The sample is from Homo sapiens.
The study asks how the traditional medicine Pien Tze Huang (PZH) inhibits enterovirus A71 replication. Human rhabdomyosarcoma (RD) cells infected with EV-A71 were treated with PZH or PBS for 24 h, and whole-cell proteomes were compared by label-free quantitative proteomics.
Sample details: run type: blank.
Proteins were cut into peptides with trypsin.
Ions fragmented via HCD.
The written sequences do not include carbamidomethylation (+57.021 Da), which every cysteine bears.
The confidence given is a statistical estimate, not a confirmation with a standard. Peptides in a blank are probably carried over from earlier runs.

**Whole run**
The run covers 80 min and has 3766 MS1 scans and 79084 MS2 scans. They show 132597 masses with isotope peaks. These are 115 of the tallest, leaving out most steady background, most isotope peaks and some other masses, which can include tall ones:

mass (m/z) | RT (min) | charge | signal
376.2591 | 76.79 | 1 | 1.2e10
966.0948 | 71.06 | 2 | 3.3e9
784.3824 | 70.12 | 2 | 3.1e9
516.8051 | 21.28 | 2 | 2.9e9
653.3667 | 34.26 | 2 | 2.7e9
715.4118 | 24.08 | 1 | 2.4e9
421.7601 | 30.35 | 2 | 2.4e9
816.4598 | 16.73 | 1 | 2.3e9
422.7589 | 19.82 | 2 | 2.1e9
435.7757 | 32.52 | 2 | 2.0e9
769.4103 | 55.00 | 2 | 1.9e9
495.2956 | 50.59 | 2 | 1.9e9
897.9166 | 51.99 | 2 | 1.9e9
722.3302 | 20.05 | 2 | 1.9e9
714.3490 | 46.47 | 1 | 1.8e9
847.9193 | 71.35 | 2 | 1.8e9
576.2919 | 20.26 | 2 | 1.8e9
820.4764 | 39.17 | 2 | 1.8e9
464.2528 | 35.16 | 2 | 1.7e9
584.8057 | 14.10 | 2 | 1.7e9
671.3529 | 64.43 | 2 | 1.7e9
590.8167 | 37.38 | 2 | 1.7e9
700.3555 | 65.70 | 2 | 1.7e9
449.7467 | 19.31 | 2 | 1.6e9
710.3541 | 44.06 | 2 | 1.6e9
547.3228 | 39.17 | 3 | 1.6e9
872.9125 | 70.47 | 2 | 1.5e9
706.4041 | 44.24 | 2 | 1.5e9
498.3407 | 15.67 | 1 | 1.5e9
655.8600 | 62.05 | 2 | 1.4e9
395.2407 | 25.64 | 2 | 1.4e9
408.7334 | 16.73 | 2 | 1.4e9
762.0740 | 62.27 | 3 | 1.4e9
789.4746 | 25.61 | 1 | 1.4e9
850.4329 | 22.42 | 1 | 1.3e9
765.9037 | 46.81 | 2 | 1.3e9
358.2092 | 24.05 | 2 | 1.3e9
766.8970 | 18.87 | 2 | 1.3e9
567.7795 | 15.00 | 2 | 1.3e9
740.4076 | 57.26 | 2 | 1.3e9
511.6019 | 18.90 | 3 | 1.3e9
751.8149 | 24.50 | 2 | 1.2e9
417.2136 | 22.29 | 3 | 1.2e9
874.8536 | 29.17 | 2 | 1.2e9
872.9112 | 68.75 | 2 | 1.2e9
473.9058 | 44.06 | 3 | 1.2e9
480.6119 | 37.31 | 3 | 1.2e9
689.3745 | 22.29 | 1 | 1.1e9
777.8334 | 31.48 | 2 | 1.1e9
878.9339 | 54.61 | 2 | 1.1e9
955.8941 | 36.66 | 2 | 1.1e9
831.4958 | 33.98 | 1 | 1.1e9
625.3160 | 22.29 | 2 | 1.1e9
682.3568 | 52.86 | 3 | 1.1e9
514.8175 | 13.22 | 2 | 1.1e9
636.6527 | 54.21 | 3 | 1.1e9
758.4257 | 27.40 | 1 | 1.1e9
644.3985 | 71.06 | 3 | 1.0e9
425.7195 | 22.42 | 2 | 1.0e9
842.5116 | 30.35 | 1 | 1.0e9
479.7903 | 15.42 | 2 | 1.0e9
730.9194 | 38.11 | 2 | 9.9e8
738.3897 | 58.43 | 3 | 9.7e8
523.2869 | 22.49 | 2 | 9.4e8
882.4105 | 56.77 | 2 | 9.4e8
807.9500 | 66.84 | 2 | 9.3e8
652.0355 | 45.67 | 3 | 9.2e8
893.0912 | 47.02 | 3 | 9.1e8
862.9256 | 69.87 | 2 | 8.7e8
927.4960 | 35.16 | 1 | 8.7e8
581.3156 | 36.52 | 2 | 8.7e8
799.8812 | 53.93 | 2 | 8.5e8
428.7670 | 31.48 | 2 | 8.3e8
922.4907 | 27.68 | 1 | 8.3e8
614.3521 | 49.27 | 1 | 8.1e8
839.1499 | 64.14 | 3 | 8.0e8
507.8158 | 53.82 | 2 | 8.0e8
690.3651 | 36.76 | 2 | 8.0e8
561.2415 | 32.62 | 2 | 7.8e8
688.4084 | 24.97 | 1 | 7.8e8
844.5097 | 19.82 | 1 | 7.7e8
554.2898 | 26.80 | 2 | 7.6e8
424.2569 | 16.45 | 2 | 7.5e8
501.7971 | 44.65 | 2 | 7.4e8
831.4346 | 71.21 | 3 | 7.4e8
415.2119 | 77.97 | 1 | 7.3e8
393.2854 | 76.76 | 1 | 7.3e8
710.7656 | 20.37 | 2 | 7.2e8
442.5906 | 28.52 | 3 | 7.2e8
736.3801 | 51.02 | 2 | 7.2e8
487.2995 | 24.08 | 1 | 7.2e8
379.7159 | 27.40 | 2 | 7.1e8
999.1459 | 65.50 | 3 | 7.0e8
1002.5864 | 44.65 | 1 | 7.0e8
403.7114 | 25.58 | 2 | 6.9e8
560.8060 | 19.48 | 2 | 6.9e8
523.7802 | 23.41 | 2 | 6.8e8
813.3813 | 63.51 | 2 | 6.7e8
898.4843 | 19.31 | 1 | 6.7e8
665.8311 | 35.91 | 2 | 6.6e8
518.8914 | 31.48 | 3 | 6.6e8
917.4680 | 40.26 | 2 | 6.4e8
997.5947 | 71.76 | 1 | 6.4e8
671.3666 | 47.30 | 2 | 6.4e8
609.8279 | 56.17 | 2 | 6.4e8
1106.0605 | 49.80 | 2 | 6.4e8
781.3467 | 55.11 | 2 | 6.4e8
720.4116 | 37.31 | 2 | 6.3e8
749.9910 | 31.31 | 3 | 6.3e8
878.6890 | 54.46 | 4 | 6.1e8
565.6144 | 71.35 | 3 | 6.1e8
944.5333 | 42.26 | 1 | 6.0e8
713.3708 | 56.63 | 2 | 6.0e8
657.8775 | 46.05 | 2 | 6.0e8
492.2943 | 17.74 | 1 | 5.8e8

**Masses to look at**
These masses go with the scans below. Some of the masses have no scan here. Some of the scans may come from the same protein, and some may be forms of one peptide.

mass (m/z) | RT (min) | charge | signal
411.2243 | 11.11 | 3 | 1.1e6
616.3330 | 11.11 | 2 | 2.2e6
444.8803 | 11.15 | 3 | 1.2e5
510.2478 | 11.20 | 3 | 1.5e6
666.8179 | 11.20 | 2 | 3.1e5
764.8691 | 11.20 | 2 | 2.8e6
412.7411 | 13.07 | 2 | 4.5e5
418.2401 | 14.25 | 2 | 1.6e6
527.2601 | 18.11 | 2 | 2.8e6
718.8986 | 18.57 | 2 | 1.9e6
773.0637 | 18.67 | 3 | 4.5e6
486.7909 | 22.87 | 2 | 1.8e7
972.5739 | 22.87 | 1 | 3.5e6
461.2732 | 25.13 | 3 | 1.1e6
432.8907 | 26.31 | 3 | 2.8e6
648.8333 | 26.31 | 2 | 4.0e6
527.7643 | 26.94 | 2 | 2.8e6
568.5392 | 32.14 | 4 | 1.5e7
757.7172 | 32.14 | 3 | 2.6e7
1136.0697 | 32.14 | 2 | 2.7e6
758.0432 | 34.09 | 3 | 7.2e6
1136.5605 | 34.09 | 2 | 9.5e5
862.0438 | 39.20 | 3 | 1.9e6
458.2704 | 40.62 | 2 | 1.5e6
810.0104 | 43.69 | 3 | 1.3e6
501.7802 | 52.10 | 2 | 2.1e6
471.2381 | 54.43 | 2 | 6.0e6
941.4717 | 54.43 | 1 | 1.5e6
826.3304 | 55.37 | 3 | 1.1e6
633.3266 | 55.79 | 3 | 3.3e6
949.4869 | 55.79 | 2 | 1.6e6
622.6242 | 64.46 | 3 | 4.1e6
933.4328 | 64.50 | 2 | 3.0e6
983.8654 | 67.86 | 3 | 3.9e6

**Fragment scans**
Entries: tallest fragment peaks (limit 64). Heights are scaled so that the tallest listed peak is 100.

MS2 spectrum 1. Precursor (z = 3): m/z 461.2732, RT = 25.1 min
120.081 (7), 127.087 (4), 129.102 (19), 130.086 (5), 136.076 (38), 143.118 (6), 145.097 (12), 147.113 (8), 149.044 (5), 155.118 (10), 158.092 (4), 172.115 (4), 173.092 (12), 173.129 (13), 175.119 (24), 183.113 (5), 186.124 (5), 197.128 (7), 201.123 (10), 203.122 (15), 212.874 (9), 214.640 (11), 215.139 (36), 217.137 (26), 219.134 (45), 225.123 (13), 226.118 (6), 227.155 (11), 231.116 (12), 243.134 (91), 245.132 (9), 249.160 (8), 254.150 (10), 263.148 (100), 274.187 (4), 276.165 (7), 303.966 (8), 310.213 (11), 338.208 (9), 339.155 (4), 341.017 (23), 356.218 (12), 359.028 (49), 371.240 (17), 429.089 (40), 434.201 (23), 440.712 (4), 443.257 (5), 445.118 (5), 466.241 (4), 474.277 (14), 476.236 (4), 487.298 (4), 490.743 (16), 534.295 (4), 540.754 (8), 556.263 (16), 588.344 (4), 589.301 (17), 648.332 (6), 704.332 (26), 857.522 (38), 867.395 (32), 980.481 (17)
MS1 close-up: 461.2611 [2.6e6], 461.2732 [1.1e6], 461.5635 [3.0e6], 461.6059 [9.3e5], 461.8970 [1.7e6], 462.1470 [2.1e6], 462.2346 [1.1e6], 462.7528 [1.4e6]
First choice: unknown

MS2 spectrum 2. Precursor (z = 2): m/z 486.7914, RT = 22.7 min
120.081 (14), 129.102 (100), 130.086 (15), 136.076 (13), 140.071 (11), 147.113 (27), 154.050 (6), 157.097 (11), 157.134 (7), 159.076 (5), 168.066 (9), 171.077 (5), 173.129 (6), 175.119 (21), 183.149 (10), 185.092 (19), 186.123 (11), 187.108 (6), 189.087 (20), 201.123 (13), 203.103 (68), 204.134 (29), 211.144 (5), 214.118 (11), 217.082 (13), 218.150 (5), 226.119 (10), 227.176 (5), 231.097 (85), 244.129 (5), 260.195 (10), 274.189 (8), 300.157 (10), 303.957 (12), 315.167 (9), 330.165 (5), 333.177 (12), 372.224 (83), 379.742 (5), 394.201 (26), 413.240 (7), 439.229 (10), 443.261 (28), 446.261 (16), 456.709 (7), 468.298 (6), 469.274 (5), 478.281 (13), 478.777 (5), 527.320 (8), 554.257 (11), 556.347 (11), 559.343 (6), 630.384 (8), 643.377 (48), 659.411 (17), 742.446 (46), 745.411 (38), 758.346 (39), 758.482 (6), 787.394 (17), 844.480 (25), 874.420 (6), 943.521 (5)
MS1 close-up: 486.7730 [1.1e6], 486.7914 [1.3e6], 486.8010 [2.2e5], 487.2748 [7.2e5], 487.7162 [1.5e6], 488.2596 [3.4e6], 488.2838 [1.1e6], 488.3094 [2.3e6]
First choice: KVAEVALDK (prob. 90%)
Source protein: Thialysine N-epsilon-acetyltransferase (SAT2, Q96F10)
Peak assignments: 129.102 = y1-H2O, 745.411 = y7, 147.113 = y1, 844.480 = y8, 446.261 = y4, 130.086 = y1-NH3, 478.281 = precursor-NH3^2+, 527.320 = b5, 211.144 = b2-NH3, 244.129 = y2-H2O

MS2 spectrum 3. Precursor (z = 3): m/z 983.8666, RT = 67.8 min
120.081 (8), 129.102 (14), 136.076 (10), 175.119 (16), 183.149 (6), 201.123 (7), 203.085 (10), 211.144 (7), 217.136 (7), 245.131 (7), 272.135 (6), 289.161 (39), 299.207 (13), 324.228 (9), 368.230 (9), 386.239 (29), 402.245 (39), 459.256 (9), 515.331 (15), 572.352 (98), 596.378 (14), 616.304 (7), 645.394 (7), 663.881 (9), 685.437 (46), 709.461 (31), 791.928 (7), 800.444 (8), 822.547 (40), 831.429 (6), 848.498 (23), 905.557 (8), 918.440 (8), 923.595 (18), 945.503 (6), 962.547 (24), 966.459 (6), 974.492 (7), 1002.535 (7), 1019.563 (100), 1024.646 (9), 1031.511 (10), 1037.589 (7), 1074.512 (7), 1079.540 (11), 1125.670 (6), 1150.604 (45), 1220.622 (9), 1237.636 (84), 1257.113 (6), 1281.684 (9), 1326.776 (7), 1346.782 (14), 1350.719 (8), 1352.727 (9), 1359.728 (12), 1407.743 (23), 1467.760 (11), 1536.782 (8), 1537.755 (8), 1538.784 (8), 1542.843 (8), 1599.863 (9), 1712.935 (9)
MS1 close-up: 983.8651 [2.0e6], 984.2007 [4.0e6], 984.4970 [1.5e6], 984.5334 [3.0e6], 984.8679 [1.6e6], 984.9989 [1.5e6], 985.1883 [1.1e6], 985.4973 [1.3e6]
First choice: KAVSPLLLTTTNSSEGLSMGNYIGLINR (prob. 99%)
Source protein: Interferon-induced, double-stranded RNA-activated protein kinase (EIF2AK2, P19525)
Peak assignments: 1019.563 = y9, 572.352 = y5, 1237.636 = y11, 685.437 = y6, 1150.604 = y10, 822.547 = b8, 289.161 = y2, 402.245 = y3, 709.461 = b7, 386.239 = b4, 962.547 = y8, 848.498 = y7, 1407.743 = y13, 923.595 = b9, 175.119 = y1, 515.331 = y4, 596.378 = b6, 299.207 = b3, 136.076 = imm. Y, 663.881 = b13^2+, 1599.863 = b16, 1712.935 = b17, 324.228 = PLL internal, 368.230 = b4-H2O, 1024.646 = b10, 1220.622 = y11-NH3, 1350.719 = y12, 800.444 = b16^2+, 1542.843 = b15, 1536.782 = y14, 201.123 = LS internal, 1326.776 = b13, 211.144 = PL internal, 791.928 = b16-NH3^2+, 1002.535 = y9-NH3, 272.135 = y2-NH3, 183.149 = PL-CO internal

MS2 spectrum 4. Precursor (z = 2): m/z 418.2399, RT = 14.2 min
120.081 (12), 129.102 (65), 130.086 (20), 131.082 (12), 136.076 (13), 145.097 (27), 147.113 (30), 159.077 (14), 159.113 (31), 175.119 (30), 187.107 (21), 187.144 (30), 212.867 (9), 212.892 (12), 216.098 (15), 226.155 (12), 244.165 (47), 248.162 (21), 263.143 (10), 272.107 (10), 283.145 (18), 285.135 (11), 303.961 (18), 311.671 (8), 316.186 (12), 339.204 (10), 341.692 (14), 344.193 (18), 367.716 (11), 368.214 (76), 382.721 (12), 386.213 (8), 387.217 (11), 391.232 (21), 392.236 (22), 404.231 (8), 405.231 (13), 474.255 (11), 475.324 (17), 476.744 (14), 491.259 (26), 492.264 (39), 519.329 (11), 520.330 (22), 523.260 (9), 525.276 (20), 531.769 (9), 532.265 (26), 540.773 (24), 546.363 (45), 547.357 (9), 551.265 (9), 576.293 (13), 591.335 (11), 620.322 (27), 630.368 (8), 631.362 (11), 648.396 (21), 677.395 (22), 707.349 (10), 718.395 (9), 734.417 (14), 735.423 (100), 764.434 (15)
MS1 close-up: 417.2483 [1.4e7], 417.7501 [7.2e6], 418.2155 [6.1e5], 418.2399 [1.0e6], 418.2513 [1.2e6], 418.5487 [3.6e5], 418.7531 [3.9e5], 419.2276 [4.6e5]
First choice: ASMASLKK (prob. 99%)
Source protein: La-related protein 7 (LARP7, Q4G0J3)
Peak assignments: 129.102 = y1-H2O, 546.363 = y5, 147.113 = y1, 677.395 = y6, 130.086 = y1-NH3, 475.324 = y4, 764.434 = y7, 159.077 = b2, 131.082 = a2, 382.721 = y7^2+, 272.107 = b3-H2O, 339.204 = y6^2+

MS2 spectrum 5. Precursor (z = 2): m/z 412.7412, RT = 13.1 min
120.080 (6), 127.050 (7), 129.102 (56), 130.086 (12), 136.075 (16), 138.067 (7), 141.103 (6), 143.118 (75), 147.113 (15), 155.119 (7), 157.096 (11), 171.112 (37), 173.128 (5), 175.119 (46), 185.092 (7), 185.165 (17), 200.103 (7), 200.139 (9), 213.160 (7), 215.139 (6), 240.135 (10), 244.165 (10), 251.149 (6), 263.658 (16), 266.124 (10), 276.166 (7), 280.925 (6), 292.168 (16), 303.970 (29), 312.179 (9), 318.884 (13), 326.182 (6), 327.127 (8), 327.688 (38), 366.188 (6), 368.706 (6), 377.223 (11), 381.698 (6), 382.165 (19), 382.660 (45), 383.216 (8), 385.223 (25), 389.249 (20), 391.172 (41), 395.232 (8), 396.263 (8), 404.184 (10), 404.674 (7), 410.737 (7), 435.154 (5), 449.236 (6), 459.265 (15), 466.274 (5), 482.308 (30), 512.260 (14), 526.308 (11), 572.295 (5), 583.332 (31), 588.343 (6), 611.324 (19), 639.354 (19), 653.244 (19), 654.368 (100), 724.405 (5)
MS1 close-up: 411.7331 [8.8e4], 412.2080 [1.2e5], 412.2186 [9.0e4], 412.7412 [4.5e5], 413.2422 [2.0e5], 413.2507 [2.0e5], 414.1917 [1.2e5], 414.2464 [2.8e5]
First choice: AVAGHLTR (prob. 99%)
Source protein: N-acetylglucosamine-1-phosphodiester alpha-N-acetylglucosaminidase (NAGPA, Q9UK23)
Peak assignments: 654.368 = y6, 143.118 = a2, 175.119 = y1, 327.688 = y6^2+, 171.112 = b2, 583.332 = y5, 389.249 = y3, 263.658 = y4^2+, 292.168 = y5^2+, 526.308 = y4, 377.223 = y7^2+, 266.124 = AGH internal, 276.166 = y2, 368.706 = y7-NH3^2+

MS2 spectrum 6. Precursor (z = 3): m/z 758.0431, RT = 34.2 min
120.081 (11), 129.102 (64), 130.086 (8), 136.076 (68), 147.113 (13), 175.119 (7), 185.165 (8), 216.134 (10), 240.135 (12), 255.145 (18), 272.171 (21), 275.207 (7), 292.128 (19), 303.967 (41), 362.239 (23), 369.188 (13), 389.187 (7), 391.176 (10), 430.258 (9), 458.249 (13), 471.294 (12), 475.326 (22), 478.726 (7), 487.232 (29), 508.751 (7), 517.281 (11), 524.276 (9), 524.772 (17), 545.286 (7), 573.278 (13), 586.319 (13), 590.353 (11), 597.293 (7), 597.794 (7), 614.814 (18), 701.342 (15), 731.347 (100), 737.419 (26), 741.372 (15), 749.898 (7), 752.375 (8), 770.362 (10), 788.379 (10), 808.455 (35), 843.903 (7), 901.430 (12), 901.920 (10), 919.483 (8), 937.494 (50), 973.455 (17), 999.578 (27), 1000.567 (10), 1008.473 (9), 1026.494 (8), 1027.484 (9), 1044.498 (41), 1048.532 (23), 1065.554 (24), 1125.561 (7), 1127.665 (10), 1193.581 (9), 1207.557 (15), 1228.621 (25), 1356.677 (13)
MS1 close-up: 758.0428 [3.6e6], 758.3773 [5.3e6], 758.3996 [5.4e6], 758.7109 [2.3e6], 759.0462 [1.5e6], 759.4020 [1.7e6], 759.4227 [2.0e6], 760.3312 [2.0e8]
First choice: KQTIDN[Deamidated]SQGAYQEAFDISKK (prob. 99%)
Source protein: 14-3-3 protein theta (YWHAQ, P27348)
Peak assignments: 136.076 = imm. Y, 129.102 = y1-H2O, 937.494 = y8, 1044.498 = b10, 808.455 = y7, 487.232 = b9^2+, 737.419 = y6, 1228.621 = y10, 1065.554 = y9, 362.239 = y3, 1048.532 = y9-NH3, 475.326 = y4, 292.128 = YQ internal, 614.814 = y10^2+, 524.772 = y9-NH3^2+, 973.455 = b9, 701.342 = b6, 1207.557 = b11, 1356.677 = y12, 147.113 = y1, 586.319 = b5, 471.294 = b4, 240.135 = b2-NH3, 120.081 = b2-H2O^2+, 590.353 = y5, 770.362 = b7-H2O, 216.134 = SK internal, 788.379 = b7, 524.276 = y9-H2O^2+, 1008.473 = y18^2+, 1026.494 = b10-H2O, 919.483 = y8-H2O, 130.086 = y1-NH3, 275.207 = y2, 843.903 = y15^2+

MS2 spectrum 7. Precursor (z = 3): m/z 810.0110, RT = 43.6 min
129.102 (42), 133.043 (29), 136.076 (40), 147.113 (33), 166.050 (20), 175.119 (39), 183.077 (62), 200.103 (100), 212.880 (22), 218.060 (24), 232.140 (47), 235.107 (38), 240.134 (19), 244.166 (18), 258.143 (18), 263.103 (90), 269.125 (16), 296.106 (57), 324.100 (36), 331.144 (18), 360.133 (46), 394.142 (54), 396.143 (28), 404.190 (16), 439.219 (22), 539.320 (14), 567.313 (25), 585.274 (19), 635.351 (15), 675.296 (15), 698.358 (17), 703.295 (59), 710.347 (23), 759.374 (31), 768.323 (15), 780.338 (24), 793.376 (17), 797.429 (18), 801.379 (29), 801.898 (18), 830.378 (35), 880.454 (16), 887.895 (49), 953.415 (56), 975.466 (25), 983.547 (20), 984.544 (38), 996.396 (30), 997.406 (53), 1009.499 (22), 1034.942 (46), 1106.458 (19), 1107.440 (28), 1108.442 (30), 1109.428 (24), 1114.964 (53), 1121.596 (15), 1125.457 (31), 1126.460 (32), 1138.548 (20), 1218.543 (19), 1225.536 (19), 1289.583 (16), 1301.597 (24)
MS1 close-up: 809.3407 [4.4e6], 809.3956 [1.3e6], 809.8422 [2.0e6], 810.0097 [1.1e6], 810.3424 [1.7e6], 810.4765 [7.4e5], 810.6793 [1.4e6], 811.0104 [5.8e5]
First choice: AQCYMDTEQYEEAVRDYEK (prob. 99%)
Source protein: DnaJ homolog subfamily C member 7 (DNAJC7, Q99615)
Peak assignments: 200.103 = b2, 183.077 = b2-NH3, 953.415 = y15^2+, 1114.964 = y17^2+, 887.895 = y14^2+, 360.133 = b3, 1034.942 = y16^2+, 129.102 = y1-H2O, 136.076 = imm. Y, 830.378 = y13^2+, 147.113 = y1, 133.043 = imm. C(cam), 1301.597 = y10, 710.347 = y5, 439.219 = y3, 1009.499 = y8, 1138.548 = y9, 1106.458 = y17-NH3^2+, 258.143 = y2-H2O, 880.454 = y7

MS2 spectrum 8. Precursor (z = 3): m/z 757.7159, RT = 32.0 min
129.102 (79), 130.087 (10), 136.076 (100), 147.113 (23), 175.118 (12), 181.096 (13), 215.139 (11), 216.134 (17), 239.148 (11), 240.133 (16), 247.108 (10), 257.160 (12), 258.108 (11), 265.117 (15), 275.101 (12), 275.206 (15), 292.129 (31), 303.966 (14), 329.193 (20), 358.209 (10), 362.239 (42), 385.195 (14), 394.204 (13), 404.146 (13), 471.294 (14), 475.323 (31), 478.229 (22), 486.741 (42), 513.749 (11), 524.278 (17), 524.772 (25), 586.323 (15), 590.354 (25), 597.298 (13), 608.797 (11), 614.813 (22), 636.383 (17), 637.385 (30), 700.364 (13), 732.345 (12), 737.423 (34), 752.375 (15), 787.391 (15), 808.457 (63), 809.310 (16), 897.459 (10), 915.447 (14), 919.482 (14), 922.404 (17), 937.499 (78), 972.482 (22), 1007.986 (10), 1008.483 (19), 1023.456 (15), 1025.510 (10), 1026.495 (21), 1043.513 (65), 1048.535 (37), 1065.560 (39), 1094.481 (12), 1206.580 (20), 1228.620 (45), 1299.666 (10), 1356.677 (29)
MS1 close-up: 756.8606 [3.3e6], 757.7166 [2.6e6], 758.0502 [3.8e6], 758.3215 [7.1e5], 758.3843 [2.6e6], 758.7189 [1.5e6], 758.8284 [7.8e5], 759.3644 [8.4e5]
Compared with scan 6, this peptide measures about 0.98 Da lighter. Recurring here: that scan's y5, y6, y7, y8, y9, y10, y10^2+ and y12. Moved by the same mass, divided by the ion's charge: that scan's b6 to 700.364, b7 to 787.391, b9 to 972.482, b9^2+ to 486.741, b10 to 1043.513.
First choice: KQTIDNSQGAYQEAFDISKK (prob. 99%)
Source protein: 14-3-3 protein theta (YWHAQ, P27348)
Peak assignments: 136.076 = imm. Y, 129.102 = y1-H2O, 937.499 = y8, 1043.513 = b10, 808.457 = y7, 1228.620 = y10, 362.239 = y3, 486.741 = b9^2+, 1065.560 = y9, 1048.535 = y9-NH3, 737.423 = y6, 292.129 = YQ internal, 475.323 = y4, 1356.677 = y12, 524.772 = y9-NH3^2+, 590.354 = y5, 147.113 = y1, 972.482 = b9, 478.229 = b9-NH3^2+, 614.813 = y10^2+, 1026.495 = b10-NH3, 1206.580 = b11, 1008.483 = y18^2+ 13C, 524.278 = y9-H2O^2+, 216.134 = SK internal, 240.133 = b2-NH3, 586.323 = b5, 787.391 = b7, 275.206 = y2, 919.482 = y8-H2O, 385.195 = b7-H2O^2+, 915.447 = b8, 471.294 = b4, 700.364 = b6, 394.204 = b7^2+, 257.160 = b2, 732.345 = b13^2+, 513.749 = b10-NH3^2+, 258.108 = QE internal, 239.148 = b2-H2O, 215.139 = TI internal, 1007.986 = y18^2+, 1025.510 = b10-H2O, 358.209 = b3, 130.087 = y1-NH3, 897.459 = b8-H2O, 1299.666 = y11

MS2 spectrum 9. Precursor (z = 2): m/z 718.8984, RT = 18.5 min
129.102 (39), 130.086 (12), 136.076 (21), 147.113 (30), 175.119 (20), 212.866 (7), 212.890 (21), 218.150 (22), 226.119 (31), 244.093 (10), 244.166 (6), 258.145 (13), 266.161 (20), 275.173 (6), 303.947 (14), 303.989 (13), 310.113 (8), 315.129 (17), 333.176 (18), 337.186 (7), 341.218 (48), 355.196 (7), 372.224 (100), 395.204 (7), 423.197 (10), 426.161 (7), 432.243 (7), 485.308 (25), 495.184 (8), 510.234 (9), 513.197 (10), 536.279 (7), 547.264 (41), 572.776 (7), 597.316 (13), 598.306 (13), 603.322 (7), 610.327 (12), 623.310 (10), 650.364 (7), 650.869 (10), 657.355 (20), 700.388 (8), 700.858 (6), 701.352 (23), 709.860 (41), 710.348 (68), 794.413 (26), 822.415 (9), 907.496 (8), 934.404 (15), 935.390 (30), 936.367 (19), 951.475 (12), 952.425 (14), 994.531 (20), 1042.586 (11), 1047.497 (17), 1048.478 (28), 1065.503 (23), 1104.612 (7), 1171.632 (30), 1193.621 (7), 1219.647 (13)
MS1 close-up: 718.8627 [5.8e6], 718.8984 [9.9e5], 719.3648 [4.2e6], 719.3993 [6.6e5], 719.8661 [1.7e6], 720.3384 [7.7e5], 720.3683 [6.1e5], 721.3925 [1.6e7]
First choice: HKELQQQLVDAK (prob. 99%)
Source protein: Gamma-taxilin (TXLNG, Q9NUQ3)
Peak assignments: 129.102 = y1-H2O, 1171.632 = y10, 147.113 = y1, 218.150 = y2, 266.161 = b2, 333.176 = y3, 1219.647 = b10, 130.086 = y1-NH3, 610.327 = b10^2+, 1042.586 = y9, 650.869 = y11^2+ 13C, 1104.612 = b9, 650.364 = y11^2+, 395.204 = b3, 432.243 = y4

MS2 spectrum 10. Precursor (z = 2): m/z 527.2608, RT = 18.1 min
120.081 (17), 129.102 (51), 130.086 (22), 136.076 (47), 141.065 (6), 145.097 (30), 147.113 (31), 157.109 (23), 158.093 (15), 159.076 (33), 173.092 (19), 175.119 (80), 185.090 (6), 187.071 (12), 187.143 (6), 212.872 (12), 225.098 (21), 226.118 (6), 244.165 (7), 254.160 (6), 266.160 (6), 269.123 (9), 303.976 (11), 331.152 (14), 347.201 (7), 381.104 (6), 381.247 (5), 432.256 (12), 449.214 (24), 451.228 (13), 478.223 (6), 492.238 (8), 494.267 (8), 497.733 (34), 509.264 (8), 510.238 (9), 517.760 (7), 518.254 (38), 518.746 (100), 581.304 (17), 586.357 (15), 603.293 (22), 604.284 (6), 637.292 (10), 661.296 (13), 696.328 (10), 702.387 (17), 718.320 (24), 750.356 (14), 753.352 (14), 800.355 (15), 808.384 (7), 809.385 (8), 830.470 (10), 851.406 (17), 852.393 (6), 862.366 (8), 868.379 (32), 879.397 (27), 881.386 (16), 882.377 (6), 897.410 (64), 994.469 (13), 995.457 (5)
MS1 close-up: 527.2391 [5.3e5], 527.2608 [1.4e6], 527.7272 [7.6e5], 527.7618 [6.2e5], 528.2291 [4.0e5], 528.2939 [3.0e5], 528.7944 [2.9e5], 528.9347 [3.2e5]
First choice: RPYGEFER (prob. 99%)
Source protein: Transcription elongation factor A protein-like 7 (TCEAL7, Q9BRU2)
Peak assignments: 518.746 = precursor-NH3^2+, 175.119 = y1, 897.410 = y7, 136.076 = imm. Y, 518.254 = precursor-H2O^2+, 159.076 = GE-CO internal, 879.397 = b7, 449.214 = y7^2+, 157.109 = y1-H2O, 603.293 = b5, 851.406 = a7, 120.081 = imm. F, 158.093 = y1-NH3, 800.355 = y6, 750.356 = b6, 451.228 = y3, 187.071 = GE internal, 637.292 = y5, 862.366 = b7-NH3, 254.160 = b2

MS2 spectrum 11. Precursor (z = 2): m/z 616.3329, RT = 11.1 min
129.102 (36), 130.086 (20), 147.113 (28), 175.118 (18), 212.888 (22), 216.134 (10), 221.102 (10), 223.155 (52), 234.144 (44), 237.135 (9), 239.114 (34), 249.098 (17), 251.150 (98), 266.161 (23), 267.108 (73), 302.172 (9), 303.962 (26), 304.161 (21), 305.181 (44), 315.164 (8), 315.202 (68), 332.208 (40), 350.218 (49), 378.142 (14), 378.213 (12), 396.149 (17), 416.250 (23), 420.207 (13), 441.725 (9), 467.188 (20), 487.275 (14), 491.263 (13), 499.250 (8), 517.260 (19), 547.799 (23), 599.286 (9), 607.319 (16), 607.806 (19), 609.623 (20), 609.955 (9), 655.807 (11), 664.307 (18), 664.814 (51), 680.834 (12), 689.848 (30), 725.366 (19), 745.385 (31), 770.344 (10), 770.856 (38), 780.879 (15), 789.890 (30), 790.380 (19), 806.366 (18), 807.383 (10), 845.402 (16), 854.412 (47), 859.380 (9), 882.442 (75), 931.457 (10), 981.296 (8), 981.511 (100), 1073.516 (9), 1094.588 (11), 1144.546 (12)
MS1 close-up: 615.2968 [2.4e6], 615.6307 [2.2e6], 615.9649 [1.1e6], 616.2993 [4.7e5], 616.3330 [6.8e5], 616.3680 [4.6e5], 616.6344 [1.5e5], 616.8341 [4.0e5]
First choice: HLVHKPSEER (prob. 99%)
Source protein: Ribonucleoside-diphosphate reductase subunit M2 (RRM2, P31350)
Peak assignments: 981.511 = y8, 251.150 = b2, 882.442 = y7, 223.155 = a2, 350.218 = b3, 332.208 = b3-H2O, 745.385 = y6, 547.799 = y9^2+, 304.161 = y2, 175.118 = y1, 607.319 = precursor-H2O^2+, 487.275 = b4, 491.263 = y8^2+, 1094.588 = y9, 441.725 = y7^2+, 599.286 = y5-H2O

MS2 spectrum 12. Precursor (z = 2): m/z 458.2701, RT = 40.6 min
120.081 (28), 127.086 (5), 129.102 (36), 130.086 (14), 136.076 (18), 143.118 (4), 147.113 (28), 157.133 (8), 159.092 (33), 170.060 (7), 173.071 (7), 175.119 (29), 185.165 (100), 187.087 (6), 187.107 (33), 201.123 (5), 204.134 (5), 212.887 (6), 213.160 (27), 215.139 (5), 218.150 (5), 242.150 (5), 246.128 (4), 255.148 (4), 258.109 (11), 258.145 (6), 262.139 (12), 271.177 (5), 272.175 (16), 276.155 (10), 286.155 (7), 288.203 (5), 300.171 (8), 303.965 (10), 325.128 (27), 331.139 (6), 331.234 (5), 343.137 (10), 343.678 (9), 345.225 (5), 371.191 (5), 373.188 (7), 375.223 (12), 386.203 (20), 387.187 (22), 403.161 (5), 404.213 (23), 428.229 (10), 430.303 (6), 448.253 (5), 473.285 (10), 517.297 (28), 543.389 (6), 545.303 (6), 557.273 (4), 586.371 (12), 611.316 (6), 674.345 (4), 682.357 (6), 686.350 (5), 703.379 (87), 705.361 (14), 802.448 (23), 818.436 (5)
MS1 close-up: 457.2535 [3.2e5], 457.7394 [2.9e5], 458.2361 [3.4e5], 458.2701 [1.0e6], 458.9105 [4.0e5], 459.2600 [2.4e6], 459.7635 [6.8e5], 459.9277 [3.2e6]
First choice: IVWLQEK (prob. 99%)
Source protein: Thimet oligopeptidase (THOP1, P52888)
Peak assignments: 185.165 = a2, 703.379 = y5, 129.102 = y1-H2O, 159.092 = imm. W, 517.297 = y4, 147.113 = y1, 213.160 = b2, 802.448 = y6, 404.213 = y3, 387.187 = y3-NH3, 386.203 = y3-H2O, 272.175 = WL-CO internal, 130.086 = y1-NH3, 258.109 = QE internal, 276.155 = y2, 428.229 = WLQ internal, 343.678 = y5-NH3^2+, 300.171 = WL internal, 286.155 = VW internal, 258.145 = y2-H2O, 686.350 = y5-NH3, 242.150 = LQ internal, 371.191 = LQE internal, 557.273 = WLQE internal

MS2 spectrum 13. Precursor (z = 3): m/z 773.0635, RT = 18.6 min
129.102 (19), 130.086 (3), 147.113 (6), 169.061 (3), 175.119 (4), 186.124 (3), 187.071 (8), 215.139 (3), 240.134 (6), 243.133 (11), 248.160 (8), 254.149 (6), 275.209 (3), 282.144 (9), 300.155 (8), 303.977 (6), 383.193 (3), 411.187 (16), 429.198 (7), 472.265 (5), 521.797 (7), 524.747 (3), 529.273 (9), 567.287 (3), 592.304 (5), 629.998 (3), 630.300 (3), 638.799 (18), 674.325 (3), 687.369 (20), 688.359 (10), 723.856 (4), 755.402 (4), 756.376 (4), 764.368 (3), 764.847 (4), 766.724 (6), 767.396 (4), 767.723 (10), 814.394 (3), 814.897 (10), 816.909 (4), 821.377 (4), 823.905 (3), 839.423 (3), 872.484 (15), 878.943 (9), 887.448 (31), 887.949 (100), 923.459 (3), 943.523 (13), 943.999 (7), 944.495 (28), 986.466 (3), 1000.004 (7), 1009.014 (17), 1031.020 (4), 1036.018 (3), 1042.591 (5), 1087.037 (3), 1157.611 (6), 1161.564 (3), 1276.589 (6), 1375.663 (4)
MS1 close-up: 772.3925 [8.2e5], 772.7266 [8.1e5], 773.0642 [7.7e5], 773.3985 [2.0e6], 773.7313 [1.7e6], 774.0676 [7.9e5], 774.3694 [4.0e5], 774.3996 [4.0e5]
First choice: ELADLPQNKSSQESIVCELR picked at isotope +1 (prob. 80%)
Source protein: CDKN2A-interacting protein (CDKN2AIP, Q9NXV6), if the peptide is right
Peak assignments: 887.949 = y15^2+, 944.495 = y16^2+, 411.187 = b4-H2O, 243.133 = b2, 878.943 = y15-H2O^2+, 300.155 = LAD internal, 429.198 = b4, 766.724 = precursor-H2O^3+, 592.304 = b11^2+, 767.396 = b7, 175.119 = y1, 839.423 = y14^2+, 215.139 = a2, 764.368 = b14^2+, 567.287 = y9^2+

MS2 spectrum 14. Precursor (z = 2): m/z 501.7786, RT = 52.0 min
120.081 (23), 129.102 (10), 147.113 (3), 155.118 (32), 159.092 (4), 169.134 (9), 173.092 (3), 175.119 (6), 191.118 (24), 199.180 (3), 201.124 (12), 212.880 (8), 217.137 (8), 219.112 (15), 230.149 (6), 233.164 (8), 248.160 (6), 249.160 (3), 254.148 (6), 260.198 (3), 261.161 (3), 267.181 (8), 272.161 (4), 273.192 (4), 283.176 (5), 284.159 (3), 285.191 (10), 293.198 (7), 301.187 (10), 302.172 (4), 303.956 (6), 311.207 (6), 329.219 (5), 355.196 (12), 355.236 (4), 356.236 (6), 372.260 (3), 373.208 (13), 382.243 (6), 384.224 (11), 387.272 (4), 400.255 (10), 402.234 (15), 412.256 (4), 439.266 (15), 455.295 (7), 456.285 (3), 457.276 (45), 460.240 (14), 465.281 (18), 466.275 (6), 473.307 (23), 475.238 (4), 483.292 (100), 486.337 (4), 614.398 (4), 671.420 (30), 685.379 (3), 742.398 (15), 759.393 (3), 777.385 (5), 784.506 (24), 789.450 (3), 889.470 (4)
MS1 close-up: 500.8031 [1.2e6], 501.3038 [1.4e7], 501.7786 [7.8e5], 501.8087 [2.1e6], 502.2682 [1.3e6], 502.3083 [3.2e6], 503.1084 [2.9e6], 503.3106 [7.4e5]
First choice: IFGPIWNR (prob. 70%)
Source protein: Glucose-6-phosphate 1-dehydrogenase (G6PD, P11413), if the peptide is right
Peak assignments: 120.081 = imm. F, 742.398 = y6, 233.164 = a2, 175.119 = y1, 889.470 = y7, 475.238 = y3, 159.092 = imm. W, 685.379 = y5, 261.161 = b2

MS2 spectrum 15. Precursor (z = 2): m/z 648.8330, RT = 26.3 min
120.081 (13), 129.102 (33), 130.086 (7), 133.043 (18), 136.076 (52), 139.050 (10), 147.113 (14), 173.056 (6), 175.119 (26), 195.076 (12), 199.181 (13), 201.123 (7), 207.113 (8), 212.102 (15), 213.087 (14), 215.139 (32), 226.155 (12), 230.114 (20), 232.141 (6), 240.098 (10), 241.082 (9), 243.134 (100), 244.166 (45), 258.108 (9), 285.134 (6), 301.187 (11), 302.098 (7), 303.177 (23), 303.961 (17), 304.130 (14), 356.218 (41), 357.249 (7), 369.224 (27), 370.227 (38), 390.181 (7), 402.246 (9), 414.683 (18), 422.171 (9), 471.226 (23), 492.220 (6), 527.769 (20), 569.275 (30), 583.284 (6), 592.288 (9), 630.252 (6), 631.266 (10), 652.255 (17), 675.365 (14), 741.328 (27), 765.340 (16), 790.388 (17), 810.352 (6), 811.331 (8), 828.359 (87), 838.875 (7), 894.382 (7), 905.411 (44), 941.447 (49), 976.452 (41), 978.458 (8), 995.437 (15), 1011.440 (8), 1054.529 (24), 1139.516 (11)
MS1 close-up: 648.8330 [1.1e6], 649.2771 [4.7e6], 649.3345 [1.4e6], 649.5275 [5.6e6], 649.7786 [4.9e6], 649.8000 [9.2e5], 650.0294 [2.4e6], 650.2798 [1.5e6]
First choice: LEILSGDHEQR (prob. 99%)
Source protein: La-related protein 7 (LARP7, Q4G0J3)
Peak assignments: 243.134 = b2, 828.359 = y7, 941.447 = y8, 356.218 = b3, 215.139 = a2, 569.275 = y4, 741.328 = y6, 175.119 = y1, 1054.529 = y9, 303.177 = y2, 471.226 = y8^2+, 527.769 = y9^2+, 230.114 = EQ-CO internal, 414.683 = y7^2+, 240.098 = EQ-H2O internal, 592.288 = y10^2+, 258.108 = EQ internal, 811.331 = y7-NH3, 201.123 = LS internal, 810.352 = y7-H2O, 173.056 = GD internal, 583.284 = y10-H2O^2+
Likely also present: GTYADDCLVQR, 2+, precursor 649.30. Ions: 402.246 = y3, 675.365 = y5, 790.388 = y6, 905.411 = y7, 976.452 = y8, 1139.516 = y9

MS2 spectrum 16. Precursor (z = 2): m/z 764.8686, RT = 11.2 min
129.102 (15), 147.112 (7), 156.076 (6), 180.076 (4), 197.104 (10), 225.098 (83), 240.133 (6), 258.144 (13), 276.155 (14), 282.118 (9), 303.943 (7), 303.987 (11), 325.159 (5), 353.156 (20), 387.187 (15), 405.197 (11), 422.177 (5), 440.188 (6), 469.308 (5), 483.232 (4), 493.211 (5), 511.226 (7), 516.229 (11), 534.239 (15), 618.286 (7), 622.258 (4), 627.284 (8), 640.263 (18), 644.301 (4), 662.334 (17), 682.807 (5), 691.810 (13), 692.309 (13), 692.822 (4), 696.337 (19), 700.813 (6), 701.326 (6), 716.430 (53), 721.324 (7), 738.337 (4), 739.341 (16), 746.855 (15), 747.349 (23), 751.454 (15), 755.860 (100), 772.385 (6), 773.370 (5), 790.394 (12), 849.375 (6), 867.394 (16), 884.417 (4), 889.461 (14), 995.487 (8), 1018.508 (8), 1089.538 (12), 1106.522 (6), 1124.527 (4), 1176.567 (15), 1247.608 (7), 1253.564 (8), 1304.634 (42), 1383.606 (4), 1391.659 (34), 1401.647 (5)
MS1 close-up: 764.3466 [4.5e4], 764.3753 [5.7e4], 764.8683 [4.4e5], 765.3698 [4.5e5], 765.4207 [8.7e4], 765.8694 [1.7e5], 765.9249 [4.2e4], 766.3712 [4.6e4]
First choice: HSGASAEVQKEEEK (prob. 99%)
Source protein: DnaJ homolog subfamily C member 7 (DNAJC7, Q99615)
Peak assignments: 755.860 = precursor-H2O^2+, 225.098 = b2, 1304.634 = y12, 1391.659 = y13, 353.156 = b4, 696.337 = y13^2+, 640.263 = b7, 662.334 = y5, 739.341 = b8, 867.394 = b9, 129.102 = y1-H2O, 534.239 = y4, 387.187 = y3-H2O, 1176.567 = y10, 276.155 = y2, 889.461 = y7, 692.309 = b13^2+ 13C, 258.144 = y2-H2O, 691.810 = b13^2+, 1089.538 = y9, 790.394 = y6, 405.197 = y3, 516.229 = y4-H2O, 197.104 = a2, 282.118 = b3, 627.284 = b12^2+, 1253.564 = b12, 1018.508 = y8, 995.487 = b10, 147.112 = y1, 511.226 = b6, 1247.608 = y11, 721.324 = b8-H2O, 618.286 = b12-H2O^2+, 440.188 = b5, 1106.522 = b11-H2O, 772.385 = y6-H2O, 849.375 = b9-H2O, 682.807 = b13-H2O^2+, 325.159 = a4, 773.370 = y6-NH3, 422.177 = b5-H2O, 493.211 = b6-H2O, 622.258 = b7-H2O, 644.301 = y12-NH3^2+, 483.232 = a6, 1124.527 = b11

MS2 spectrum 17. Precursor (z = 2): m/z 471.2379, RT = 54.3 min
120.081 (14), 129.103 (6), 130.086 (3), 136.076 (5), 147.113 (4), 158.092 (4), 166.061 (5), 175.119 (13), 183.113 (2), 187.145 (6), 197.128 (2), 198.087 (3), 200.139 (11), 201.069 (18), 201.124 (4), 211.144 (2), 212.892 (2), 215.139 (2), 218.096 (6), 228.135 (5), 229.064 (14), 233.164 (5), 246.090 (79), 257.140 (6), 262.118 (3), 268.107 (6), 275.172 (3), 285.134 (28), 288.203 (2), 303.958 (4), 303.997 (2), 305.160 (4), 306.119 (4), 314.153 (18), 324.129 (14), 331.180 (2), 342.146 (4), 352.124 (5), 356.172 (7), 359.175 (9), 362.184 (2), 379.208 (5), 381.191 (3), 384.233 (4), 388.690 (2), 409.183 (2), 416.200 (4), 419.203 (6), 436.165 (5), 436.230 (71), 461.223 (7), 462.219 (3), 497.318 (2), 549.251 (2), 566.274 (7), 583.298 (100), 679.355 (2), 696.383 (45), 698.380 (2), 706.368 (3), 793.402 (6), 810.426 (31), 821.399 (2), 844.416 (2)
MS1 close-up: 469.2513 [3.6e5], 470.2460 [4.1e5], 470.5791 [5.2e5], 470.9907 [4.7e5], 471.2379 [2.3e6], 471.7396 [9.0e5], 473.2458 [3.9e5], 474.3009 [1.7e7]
First choice: MNIFGGFR (prob. 99%)
Source protein: Mitochondrial adenyl nucleotide antiporter SLC25A24 (SLC25A24, Q6NUK1)
Peak assignments: 583.298 = y5, 246.090 = b2, 436.230 = y4, 696.383 = y6, 810.426 = y7, 229.064 = b2-NH3, 120.081 = imm. F, 175.119 = y1, 200.139 = NI-CO internal, 359.175 = b3, 566.274 = y5-NH3, 419.203 = y4-NH3, 793.402 = y7-NH3, 218.096 = a2, 379.208 = y3, 228.135 = NI internal, 158.092 = y1-NH3, 305.160 = y2-NH3, 342.146 = b3-NH3, 262.118 = FGG internal, 331.180 = a3, 362.184 = y3-NH3, 679.355 = y6-NH3

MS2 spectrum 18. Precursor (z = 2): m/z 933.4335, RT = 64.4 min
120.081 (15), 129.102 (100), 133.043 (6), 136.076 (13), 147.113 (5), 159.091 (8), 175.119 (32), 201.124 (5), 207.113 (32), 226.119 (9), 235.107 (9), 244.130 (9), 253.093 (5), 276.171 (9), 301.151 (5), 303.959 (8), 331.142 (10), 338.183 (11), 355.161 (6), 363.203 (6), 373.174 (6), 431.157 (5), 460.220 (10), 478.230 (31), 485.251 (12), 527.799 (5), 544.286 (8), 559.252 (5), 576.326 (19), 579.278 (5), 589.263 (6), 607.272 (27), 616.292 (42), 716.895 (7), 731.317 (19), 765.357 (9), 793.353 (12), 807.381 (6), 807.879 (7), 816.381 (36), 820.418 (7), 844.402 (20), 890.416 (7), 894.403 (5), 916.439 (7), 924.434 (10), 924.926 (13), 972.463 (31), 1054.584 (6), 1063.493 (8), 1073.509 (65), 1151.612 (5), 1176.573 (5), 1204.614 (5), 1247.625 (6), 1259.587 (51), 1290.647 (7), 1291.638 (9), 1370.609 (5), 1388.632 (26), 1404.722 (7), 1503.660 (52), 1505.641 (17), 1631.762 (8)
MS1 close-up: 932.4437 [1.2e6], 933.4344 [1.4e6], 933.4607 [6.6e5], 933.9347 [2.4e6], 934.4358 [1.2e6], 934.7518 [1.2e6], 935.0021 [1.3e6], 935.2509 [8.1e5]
First choice: SFKDEWTQLDMFYR (prob. 99%)
Source protein: L-aminoadipate-semialdehyde dehydrogenase-phosphopantetheinyl transferase (AASDHPPT, Q9NRN7)
Peak assignments: 1073.509 = y8, 1503.660 = y11, 1259.587 = y9, 616.292 = y4, 816.381 = y12^2+, 175.119 = y1, 207.113 = a2, 478.230 = b4, 972.463 = y7, 607.272 = b5, 1388.632 = y10, 844.402 = y6, 731.317 = y5, 120.081 = imm. F, 924.926 = precursor-NH3^2+, 136.076 = imm. Y, 485.251 = y3, 793.353 = b6, 338.183 = y2, 460.220 = b4-H2O, 924.434 = precursor-H2O^2+, 765.357 = a6, 235.107 = b2, 244.130 = KD internal, 276.171 = FK internal, 1631.762 = y12, 159.091 = imm. W, 807.879 = y12-H2O^2+ 13C, 589.263 = b5-H2O, 373.174 = KDE internal, 355.161 = KDE-H2O internal, 807.381 = y12-H2O^2+, 363.203 = b3, 894.403 = b7, 559.252 = KDEW internal, 1370.609 = y10-H2O, 579.278 = a5, 431.157 = DEW internal

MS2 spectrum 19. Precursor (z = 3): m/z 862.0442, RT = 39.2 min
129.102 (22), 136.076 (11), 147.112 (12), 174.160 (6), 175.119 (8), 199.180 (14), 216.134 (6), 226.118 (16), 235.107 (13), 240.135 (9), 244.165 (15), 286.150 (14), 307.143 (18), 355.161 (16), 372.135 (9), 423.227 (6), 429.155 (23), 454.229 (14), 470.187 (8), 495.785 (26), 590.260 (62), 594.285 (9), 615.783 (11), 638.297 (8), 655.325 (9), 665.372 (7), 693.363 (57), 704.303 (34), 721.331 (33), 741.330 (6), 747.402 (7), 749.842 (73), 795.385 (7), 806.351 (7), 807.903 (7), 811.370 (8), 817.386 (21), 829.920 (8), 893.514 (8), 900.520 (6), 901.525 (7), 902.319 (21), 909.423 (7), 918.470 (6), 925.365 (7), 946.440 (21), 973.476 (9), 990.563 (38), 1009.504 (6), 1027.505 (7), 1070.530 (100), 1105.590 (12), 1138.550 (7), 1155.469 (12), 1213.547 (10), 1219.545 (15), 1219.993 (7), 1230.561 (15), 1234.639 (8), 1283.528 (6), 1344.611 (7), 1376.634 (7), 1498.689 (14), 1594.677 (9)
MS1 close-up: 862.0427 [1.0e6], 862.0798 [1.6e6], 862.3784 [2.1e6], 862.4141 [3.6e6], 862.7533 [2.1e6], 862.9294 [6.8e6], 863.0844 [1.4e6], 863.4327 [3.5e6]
Compared with scan 7, this peptide measures about 156.10 Da heavier. Recurring here: that scan's y1, y8 and y9.
First choice: RAQCYMDTEQYEEAVRDYEK (prob. 90%)
Source protein: DnaJ homolog subfamily C member 7 (DNAJC7, Q99615)
Peak assignments: 129.102 = y1-H2O, 147.112 = y1, 1155.469 = b9, 136.076 = imm. Y, 1138.550 = y9, 1283.528 = b10, 1009.504 = y8

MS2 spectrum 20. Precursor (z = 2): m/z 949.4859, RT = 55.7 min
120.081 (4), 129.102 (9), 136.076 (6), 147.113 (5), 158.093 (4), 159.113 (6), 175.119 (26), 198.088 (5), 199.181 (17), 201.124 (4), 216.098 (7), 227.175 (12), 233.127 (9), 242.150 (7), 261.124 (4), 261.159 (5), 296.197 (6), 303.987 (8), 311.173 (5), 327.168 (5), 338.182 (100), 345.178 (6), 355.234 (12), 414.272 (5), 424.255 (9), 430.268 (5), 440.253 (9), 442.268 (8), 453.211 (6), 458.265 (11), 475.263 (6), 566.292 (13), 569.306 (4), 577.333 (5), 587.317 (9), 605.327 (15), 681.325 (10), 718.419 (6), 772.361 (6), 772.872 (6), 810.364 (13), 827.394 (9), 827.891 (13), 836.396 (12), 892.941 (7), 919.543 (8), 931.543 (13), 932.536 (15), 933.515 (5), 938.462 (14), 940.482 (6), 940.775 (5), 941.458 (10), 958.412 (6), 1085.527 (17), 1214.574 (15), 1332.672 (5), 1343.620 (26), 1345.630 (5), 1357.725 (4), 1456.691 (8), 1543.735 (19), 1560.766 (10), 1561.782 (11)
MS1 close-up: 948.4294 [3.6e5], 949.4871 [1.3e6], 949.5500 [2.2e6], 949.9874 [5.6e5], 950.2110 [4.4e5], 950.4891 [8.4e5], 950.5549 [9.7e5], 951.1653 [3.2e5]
First choice: LLQSLEEFKEDIDYR (prob. 99%)
Source protein: Transcription elongation factor A protein-like 7 (TCEAL7, Q9BRU2)
Peak assignments: 338.182 = y2, 175.119 = y1, 1343.620 = y10, 1543.735 = y12, 1085.527 = y8, 199.181 = a2, 1214.574 = y9, 938.462 = y7, 810.364 = y6, 827.891 = y13-NH3^2+, 566.292 = y4, 355.234 = b3, 836.396 = y13^2+, 227.175 = b2, 1561.782 = b13 13C, 681.325 = y5, 1560.766 = b13, 827.394 = y13-H2O^2+, 424.255 = b4-H2O, 1456.691 = y11, 442.268 = b4, 216.098 = QS internal, 892.941 = y14^2+, 242.150 = LQ internal, 453.211 = y3, 940.482 = precursor-H2O^2+, 136.076 = imm. Y, 772.361 = y12^2+, 1332.672 = b11, 198.088 = QS-H2O internal, 414.272 = a4, 120.081 = imm. F, 201.124 = SL internal, 158.093 = y1-NH3

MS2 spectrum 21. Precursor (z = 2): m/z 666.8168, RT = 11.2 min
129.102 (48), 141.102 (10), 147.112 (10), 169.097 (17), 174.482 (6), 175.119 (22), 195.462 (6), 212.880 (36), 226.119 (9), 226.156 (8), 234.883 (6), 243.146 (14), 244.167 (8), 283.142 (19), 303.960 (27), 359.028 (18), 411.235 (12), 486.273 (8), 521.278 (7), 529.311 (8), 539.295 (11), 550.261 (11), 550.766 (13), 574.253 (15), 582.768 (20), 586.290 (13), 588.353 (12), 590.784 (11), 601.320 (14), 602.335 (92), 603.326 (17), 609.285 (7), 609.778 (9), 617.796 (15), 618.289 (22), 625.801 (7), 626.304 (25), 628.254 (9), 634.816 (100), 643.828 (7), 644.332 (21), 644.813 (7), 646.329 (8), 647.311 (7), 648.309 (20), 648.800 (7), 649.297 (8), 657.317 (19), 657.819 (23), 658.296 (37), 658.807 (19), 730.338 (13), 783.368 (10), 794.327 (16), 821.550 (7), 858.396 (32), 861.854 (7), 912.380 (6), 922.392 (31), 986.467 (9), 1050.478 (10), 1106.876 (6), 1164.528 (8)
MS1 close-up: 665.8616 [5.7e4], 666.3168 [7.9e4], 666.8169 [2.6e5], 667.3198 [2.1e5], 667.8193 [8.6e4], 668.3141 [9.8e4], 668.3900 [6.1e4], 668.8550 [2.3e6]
First choice: PANKQEDEVM[Oxidation]R (prob. 99%)
Source protein: Actin-related protein 2/3 complex subunit 3 (ARPC3, O15145)
Peak assignments: 634.816 = precursor-CH4SO^2+, 658.296 = precursor-NH3^2+, 858.396 = y7-CH4SO, 922.392 = y7, 657.819 = precursor-H2O^2+, 175.119 = y1, 618.289 = y10^2+, 582.768 = y9^2+, 283.142 = b3, 169.097 = b2, 794.327 = y6, 574.253 = y9-NH3^2+, 730.338 = y6-CH4SO, 586.290 = y10-CH4SO^2+, 550.766 = y9-CH4SO^2+, 411.235 = b4, 539.295 = b5, 550.261 = y4, 141.102 = a2, 1050.478 = y8, 783.368 = b7, 609.778 = y10-NH3^2+, 1164.528 = y9, 521.278 = b5-H2O, 609.285 = y10-H2O^2+

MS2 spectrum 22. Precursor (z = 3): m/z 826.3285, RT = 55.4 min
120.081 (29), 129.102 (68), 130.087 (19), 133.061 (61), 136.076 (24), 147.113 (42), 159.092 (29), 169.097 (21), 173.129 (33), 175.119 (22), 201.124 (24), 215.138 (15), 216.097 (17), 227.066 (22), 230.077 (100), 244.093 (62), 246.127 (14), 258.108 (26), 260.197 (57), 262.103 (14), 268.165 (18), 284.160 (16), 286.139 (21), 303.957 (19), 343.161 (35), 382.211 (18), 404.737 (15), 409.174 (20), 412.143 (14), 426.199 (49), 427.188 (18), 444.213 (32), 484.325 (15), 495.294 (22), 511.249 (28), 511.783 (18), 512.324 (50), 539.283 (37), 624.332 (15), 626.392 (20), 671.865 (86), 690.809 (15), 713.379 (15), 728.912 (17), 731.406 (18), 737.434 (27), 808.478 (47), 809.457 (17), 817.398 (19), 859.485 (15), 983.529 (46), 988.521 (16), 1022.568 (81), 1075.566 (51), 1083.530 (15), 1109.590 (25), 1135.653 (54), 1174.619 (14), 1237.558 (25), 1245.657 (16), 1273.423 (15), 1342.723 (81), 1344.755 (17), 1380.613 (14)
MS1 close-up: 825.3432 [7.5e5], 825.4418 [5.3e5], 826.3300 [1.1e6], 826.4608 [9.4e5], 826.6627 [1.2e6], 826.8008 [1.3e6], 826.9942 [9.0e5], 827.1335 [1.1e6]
First choice: DNLTLWTSDSAGEECDAAEGAEN + a sodium ion in place of a proton (+21.982 Da) (site open) (prob. 40%)
Source protein: 14-3-3 protein theta (YWHAQ, P27348), if the peptide is right
Peak assignments: 230.077 = b2, 244.093 = y2-H2O, 133.061 = y1, 426.199 = b4-H2O, 539.283 = b5-H2O, 343.161 = b3, 444.213 = b4, 159.092 = imm. W, 258.108 = AGE internal, 216.097 = SAG internal, 1273.423 = y12, 262.103 = y2

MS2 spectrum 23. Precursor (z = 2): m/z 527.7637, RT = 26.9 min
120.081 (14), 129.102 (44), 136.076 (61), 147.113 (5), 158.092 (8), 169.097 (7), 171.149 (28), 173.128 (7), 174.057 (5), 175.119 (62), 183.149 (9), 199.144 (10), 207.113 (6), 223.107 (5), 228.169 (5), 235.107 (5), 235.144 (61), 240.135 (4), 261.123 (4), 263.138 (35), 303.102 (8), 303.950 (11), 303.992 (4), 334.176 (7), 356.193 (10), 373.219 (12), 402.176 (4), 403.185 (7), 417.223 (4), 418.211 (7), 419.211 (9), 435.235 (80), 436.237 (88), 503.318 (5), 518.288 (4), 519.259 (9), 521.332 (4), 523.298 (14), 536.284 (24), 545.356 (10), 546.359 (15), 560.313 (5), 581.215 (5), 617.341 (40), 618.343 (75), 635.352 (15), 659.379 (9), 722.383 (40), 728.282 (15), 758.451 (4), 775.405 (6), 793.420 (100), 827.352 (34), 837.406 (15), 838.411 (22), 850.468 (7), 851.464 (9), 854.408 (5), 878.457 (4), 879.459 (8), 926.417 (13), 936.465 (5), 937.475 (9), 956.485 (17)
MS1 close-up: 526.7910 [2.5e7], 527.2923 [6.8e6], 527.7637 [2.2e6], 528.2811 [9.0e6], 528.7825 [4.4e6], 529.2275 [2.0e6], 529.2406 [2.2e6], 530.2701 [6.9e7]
First choice: KVVFCMDR (prob. 90%)
Source protein: DnaJ homolog subfamily C member 7 (DNAJC7, Q99615)
Peak assignments: 175.119 = y1, 827.352 = y6, 728.282 = y5, 120.081 = imm. F, 926.417 = y7, 158.092 = y1-NH3, 581.215 = y4, 228.169 = b2

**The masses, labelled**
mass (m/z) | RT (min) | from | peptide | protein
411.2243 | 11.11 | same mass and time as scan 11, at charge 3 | HLVHKPSEER | RRM2
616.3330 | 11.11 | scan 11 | HLVHKPSEER | RRM2
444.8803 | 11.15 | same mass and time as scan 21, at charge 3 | PANKQEDEVM[Oxidation]R | ARPC3
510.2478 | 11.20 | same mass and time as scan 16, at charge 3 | HSGASAEVQKEEEK | DNAJC7
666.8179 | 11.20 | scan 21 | PANKQEDEVM[Oxidation]R | ARPC3
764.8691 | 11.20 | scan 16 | HSGASAEVQKEEEK | DNAJC7
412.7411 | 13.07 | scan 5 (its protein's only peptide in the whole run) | AVAGHLTR | NAGPA (rests on one peptide)
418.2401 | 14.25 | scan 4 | ASMASLKK | LARP7
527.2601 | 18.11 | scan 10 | RPYGEFER | TCEAL7
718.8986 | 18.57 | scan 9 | HKELQQQLVDAK | TXLNG
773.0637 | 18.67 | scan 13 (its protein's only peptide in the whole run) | ELADLPQNKSSQESIVCELR picked at isotope +1 (uncertain) | CDKN2AIP, if the peptide is right (rests on one peptide)
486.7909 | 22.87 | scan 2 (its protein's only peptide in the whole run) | KVAEVALDK | SAT2 (rests on one peptide)
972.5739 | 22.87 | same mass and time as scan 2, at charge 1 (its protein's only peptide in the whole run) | KVAEVALDK | SAT2 (rests on one peptide)
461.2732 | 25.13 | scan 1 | no label | -
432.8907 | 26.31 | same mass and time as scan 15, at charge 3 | LEILSGDHEQR | LARP7
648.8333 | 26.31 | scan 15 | LEILSGDHEQR | LARP7
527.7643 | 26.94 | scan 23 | KVVFCMDR | DNAJC7
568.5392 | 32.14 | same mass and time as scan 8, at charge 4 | KQTIDNSQGAYQEAFDISKK | YWHAQ
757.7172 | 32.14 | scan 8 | KQTIDNSQGAYQEAFDISKK | YWHAQ
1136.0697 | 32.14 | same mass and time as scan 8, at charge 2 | KQTIDNSQGAYQEAFDISKK | YWHAQ
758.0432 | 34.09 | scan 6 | KQTIDN[Deamidated]SQGAYQEAFDISKK | YWHAQ
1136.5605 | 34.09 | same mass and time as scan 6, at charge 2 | KQTIDN[Deamidated]SQGAYQEAFDISKK | YWHAQ
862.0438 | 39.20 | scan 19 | RAQCYMDTEQYEEAVRDYEK | DNAJC7
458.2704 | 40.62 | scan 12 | IVWLQEK | THOP1
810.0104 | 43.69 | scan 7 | AQCYMDTEQYEEAVRDYEK | DNAJC7
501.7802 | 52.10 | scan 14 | IFGPIWNR (uncertain) | G6PD, if the peptide is right
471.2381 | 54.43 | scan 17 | MNIFGGFR | SLC25A24
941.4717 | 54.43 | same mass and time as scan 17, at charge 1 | MNIFGGFR | SLC25A24
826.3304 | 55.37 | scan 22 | DNLTLWTSDSAGEECDAAEGAEN + a sodium ion in place of a proton (+21.982 Da) (site open) (only a guess) | YWHAQ, if the peptide is right
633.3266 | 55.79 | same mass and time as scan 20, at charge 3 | LLQSLEEFKEDIDYR | TCEAL7
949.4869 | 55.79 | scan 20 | LLQSLEEFKEDIDYR | TCEAL7
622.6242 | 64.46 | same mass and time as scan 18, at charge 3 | SFKDEWTQLDMFYR | AASDHPPT
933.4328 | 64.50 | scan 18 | SFKDEWTQLDMFYR | AASDHPPT
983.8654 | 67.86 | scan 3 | KAVSPLLLTTTNSSEGLSMGNYIGLINR | EIF2AK2

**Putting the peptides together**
- Scans 4 and 15: 2 peptides of La-related protein 7 (LARP7, Q4G0J3). These scans cover residues 397-404 and 521-531 of its 582 residues.
- Scans 7, 16, 19 and 23: 4 peptides of DnaJ homolog subfamily C member 7 (DNAJC7, Q99615). These scans cover residues 160-167, 334-353 and 413-426 of its 494 residues.
- Scans 10 and 20: 2 peptides of Transcription elongation factor A protein-like 7 (TCEAL7, Q9BRU2). These scans cover residues 23-30 and 41-55 of its 100 residues.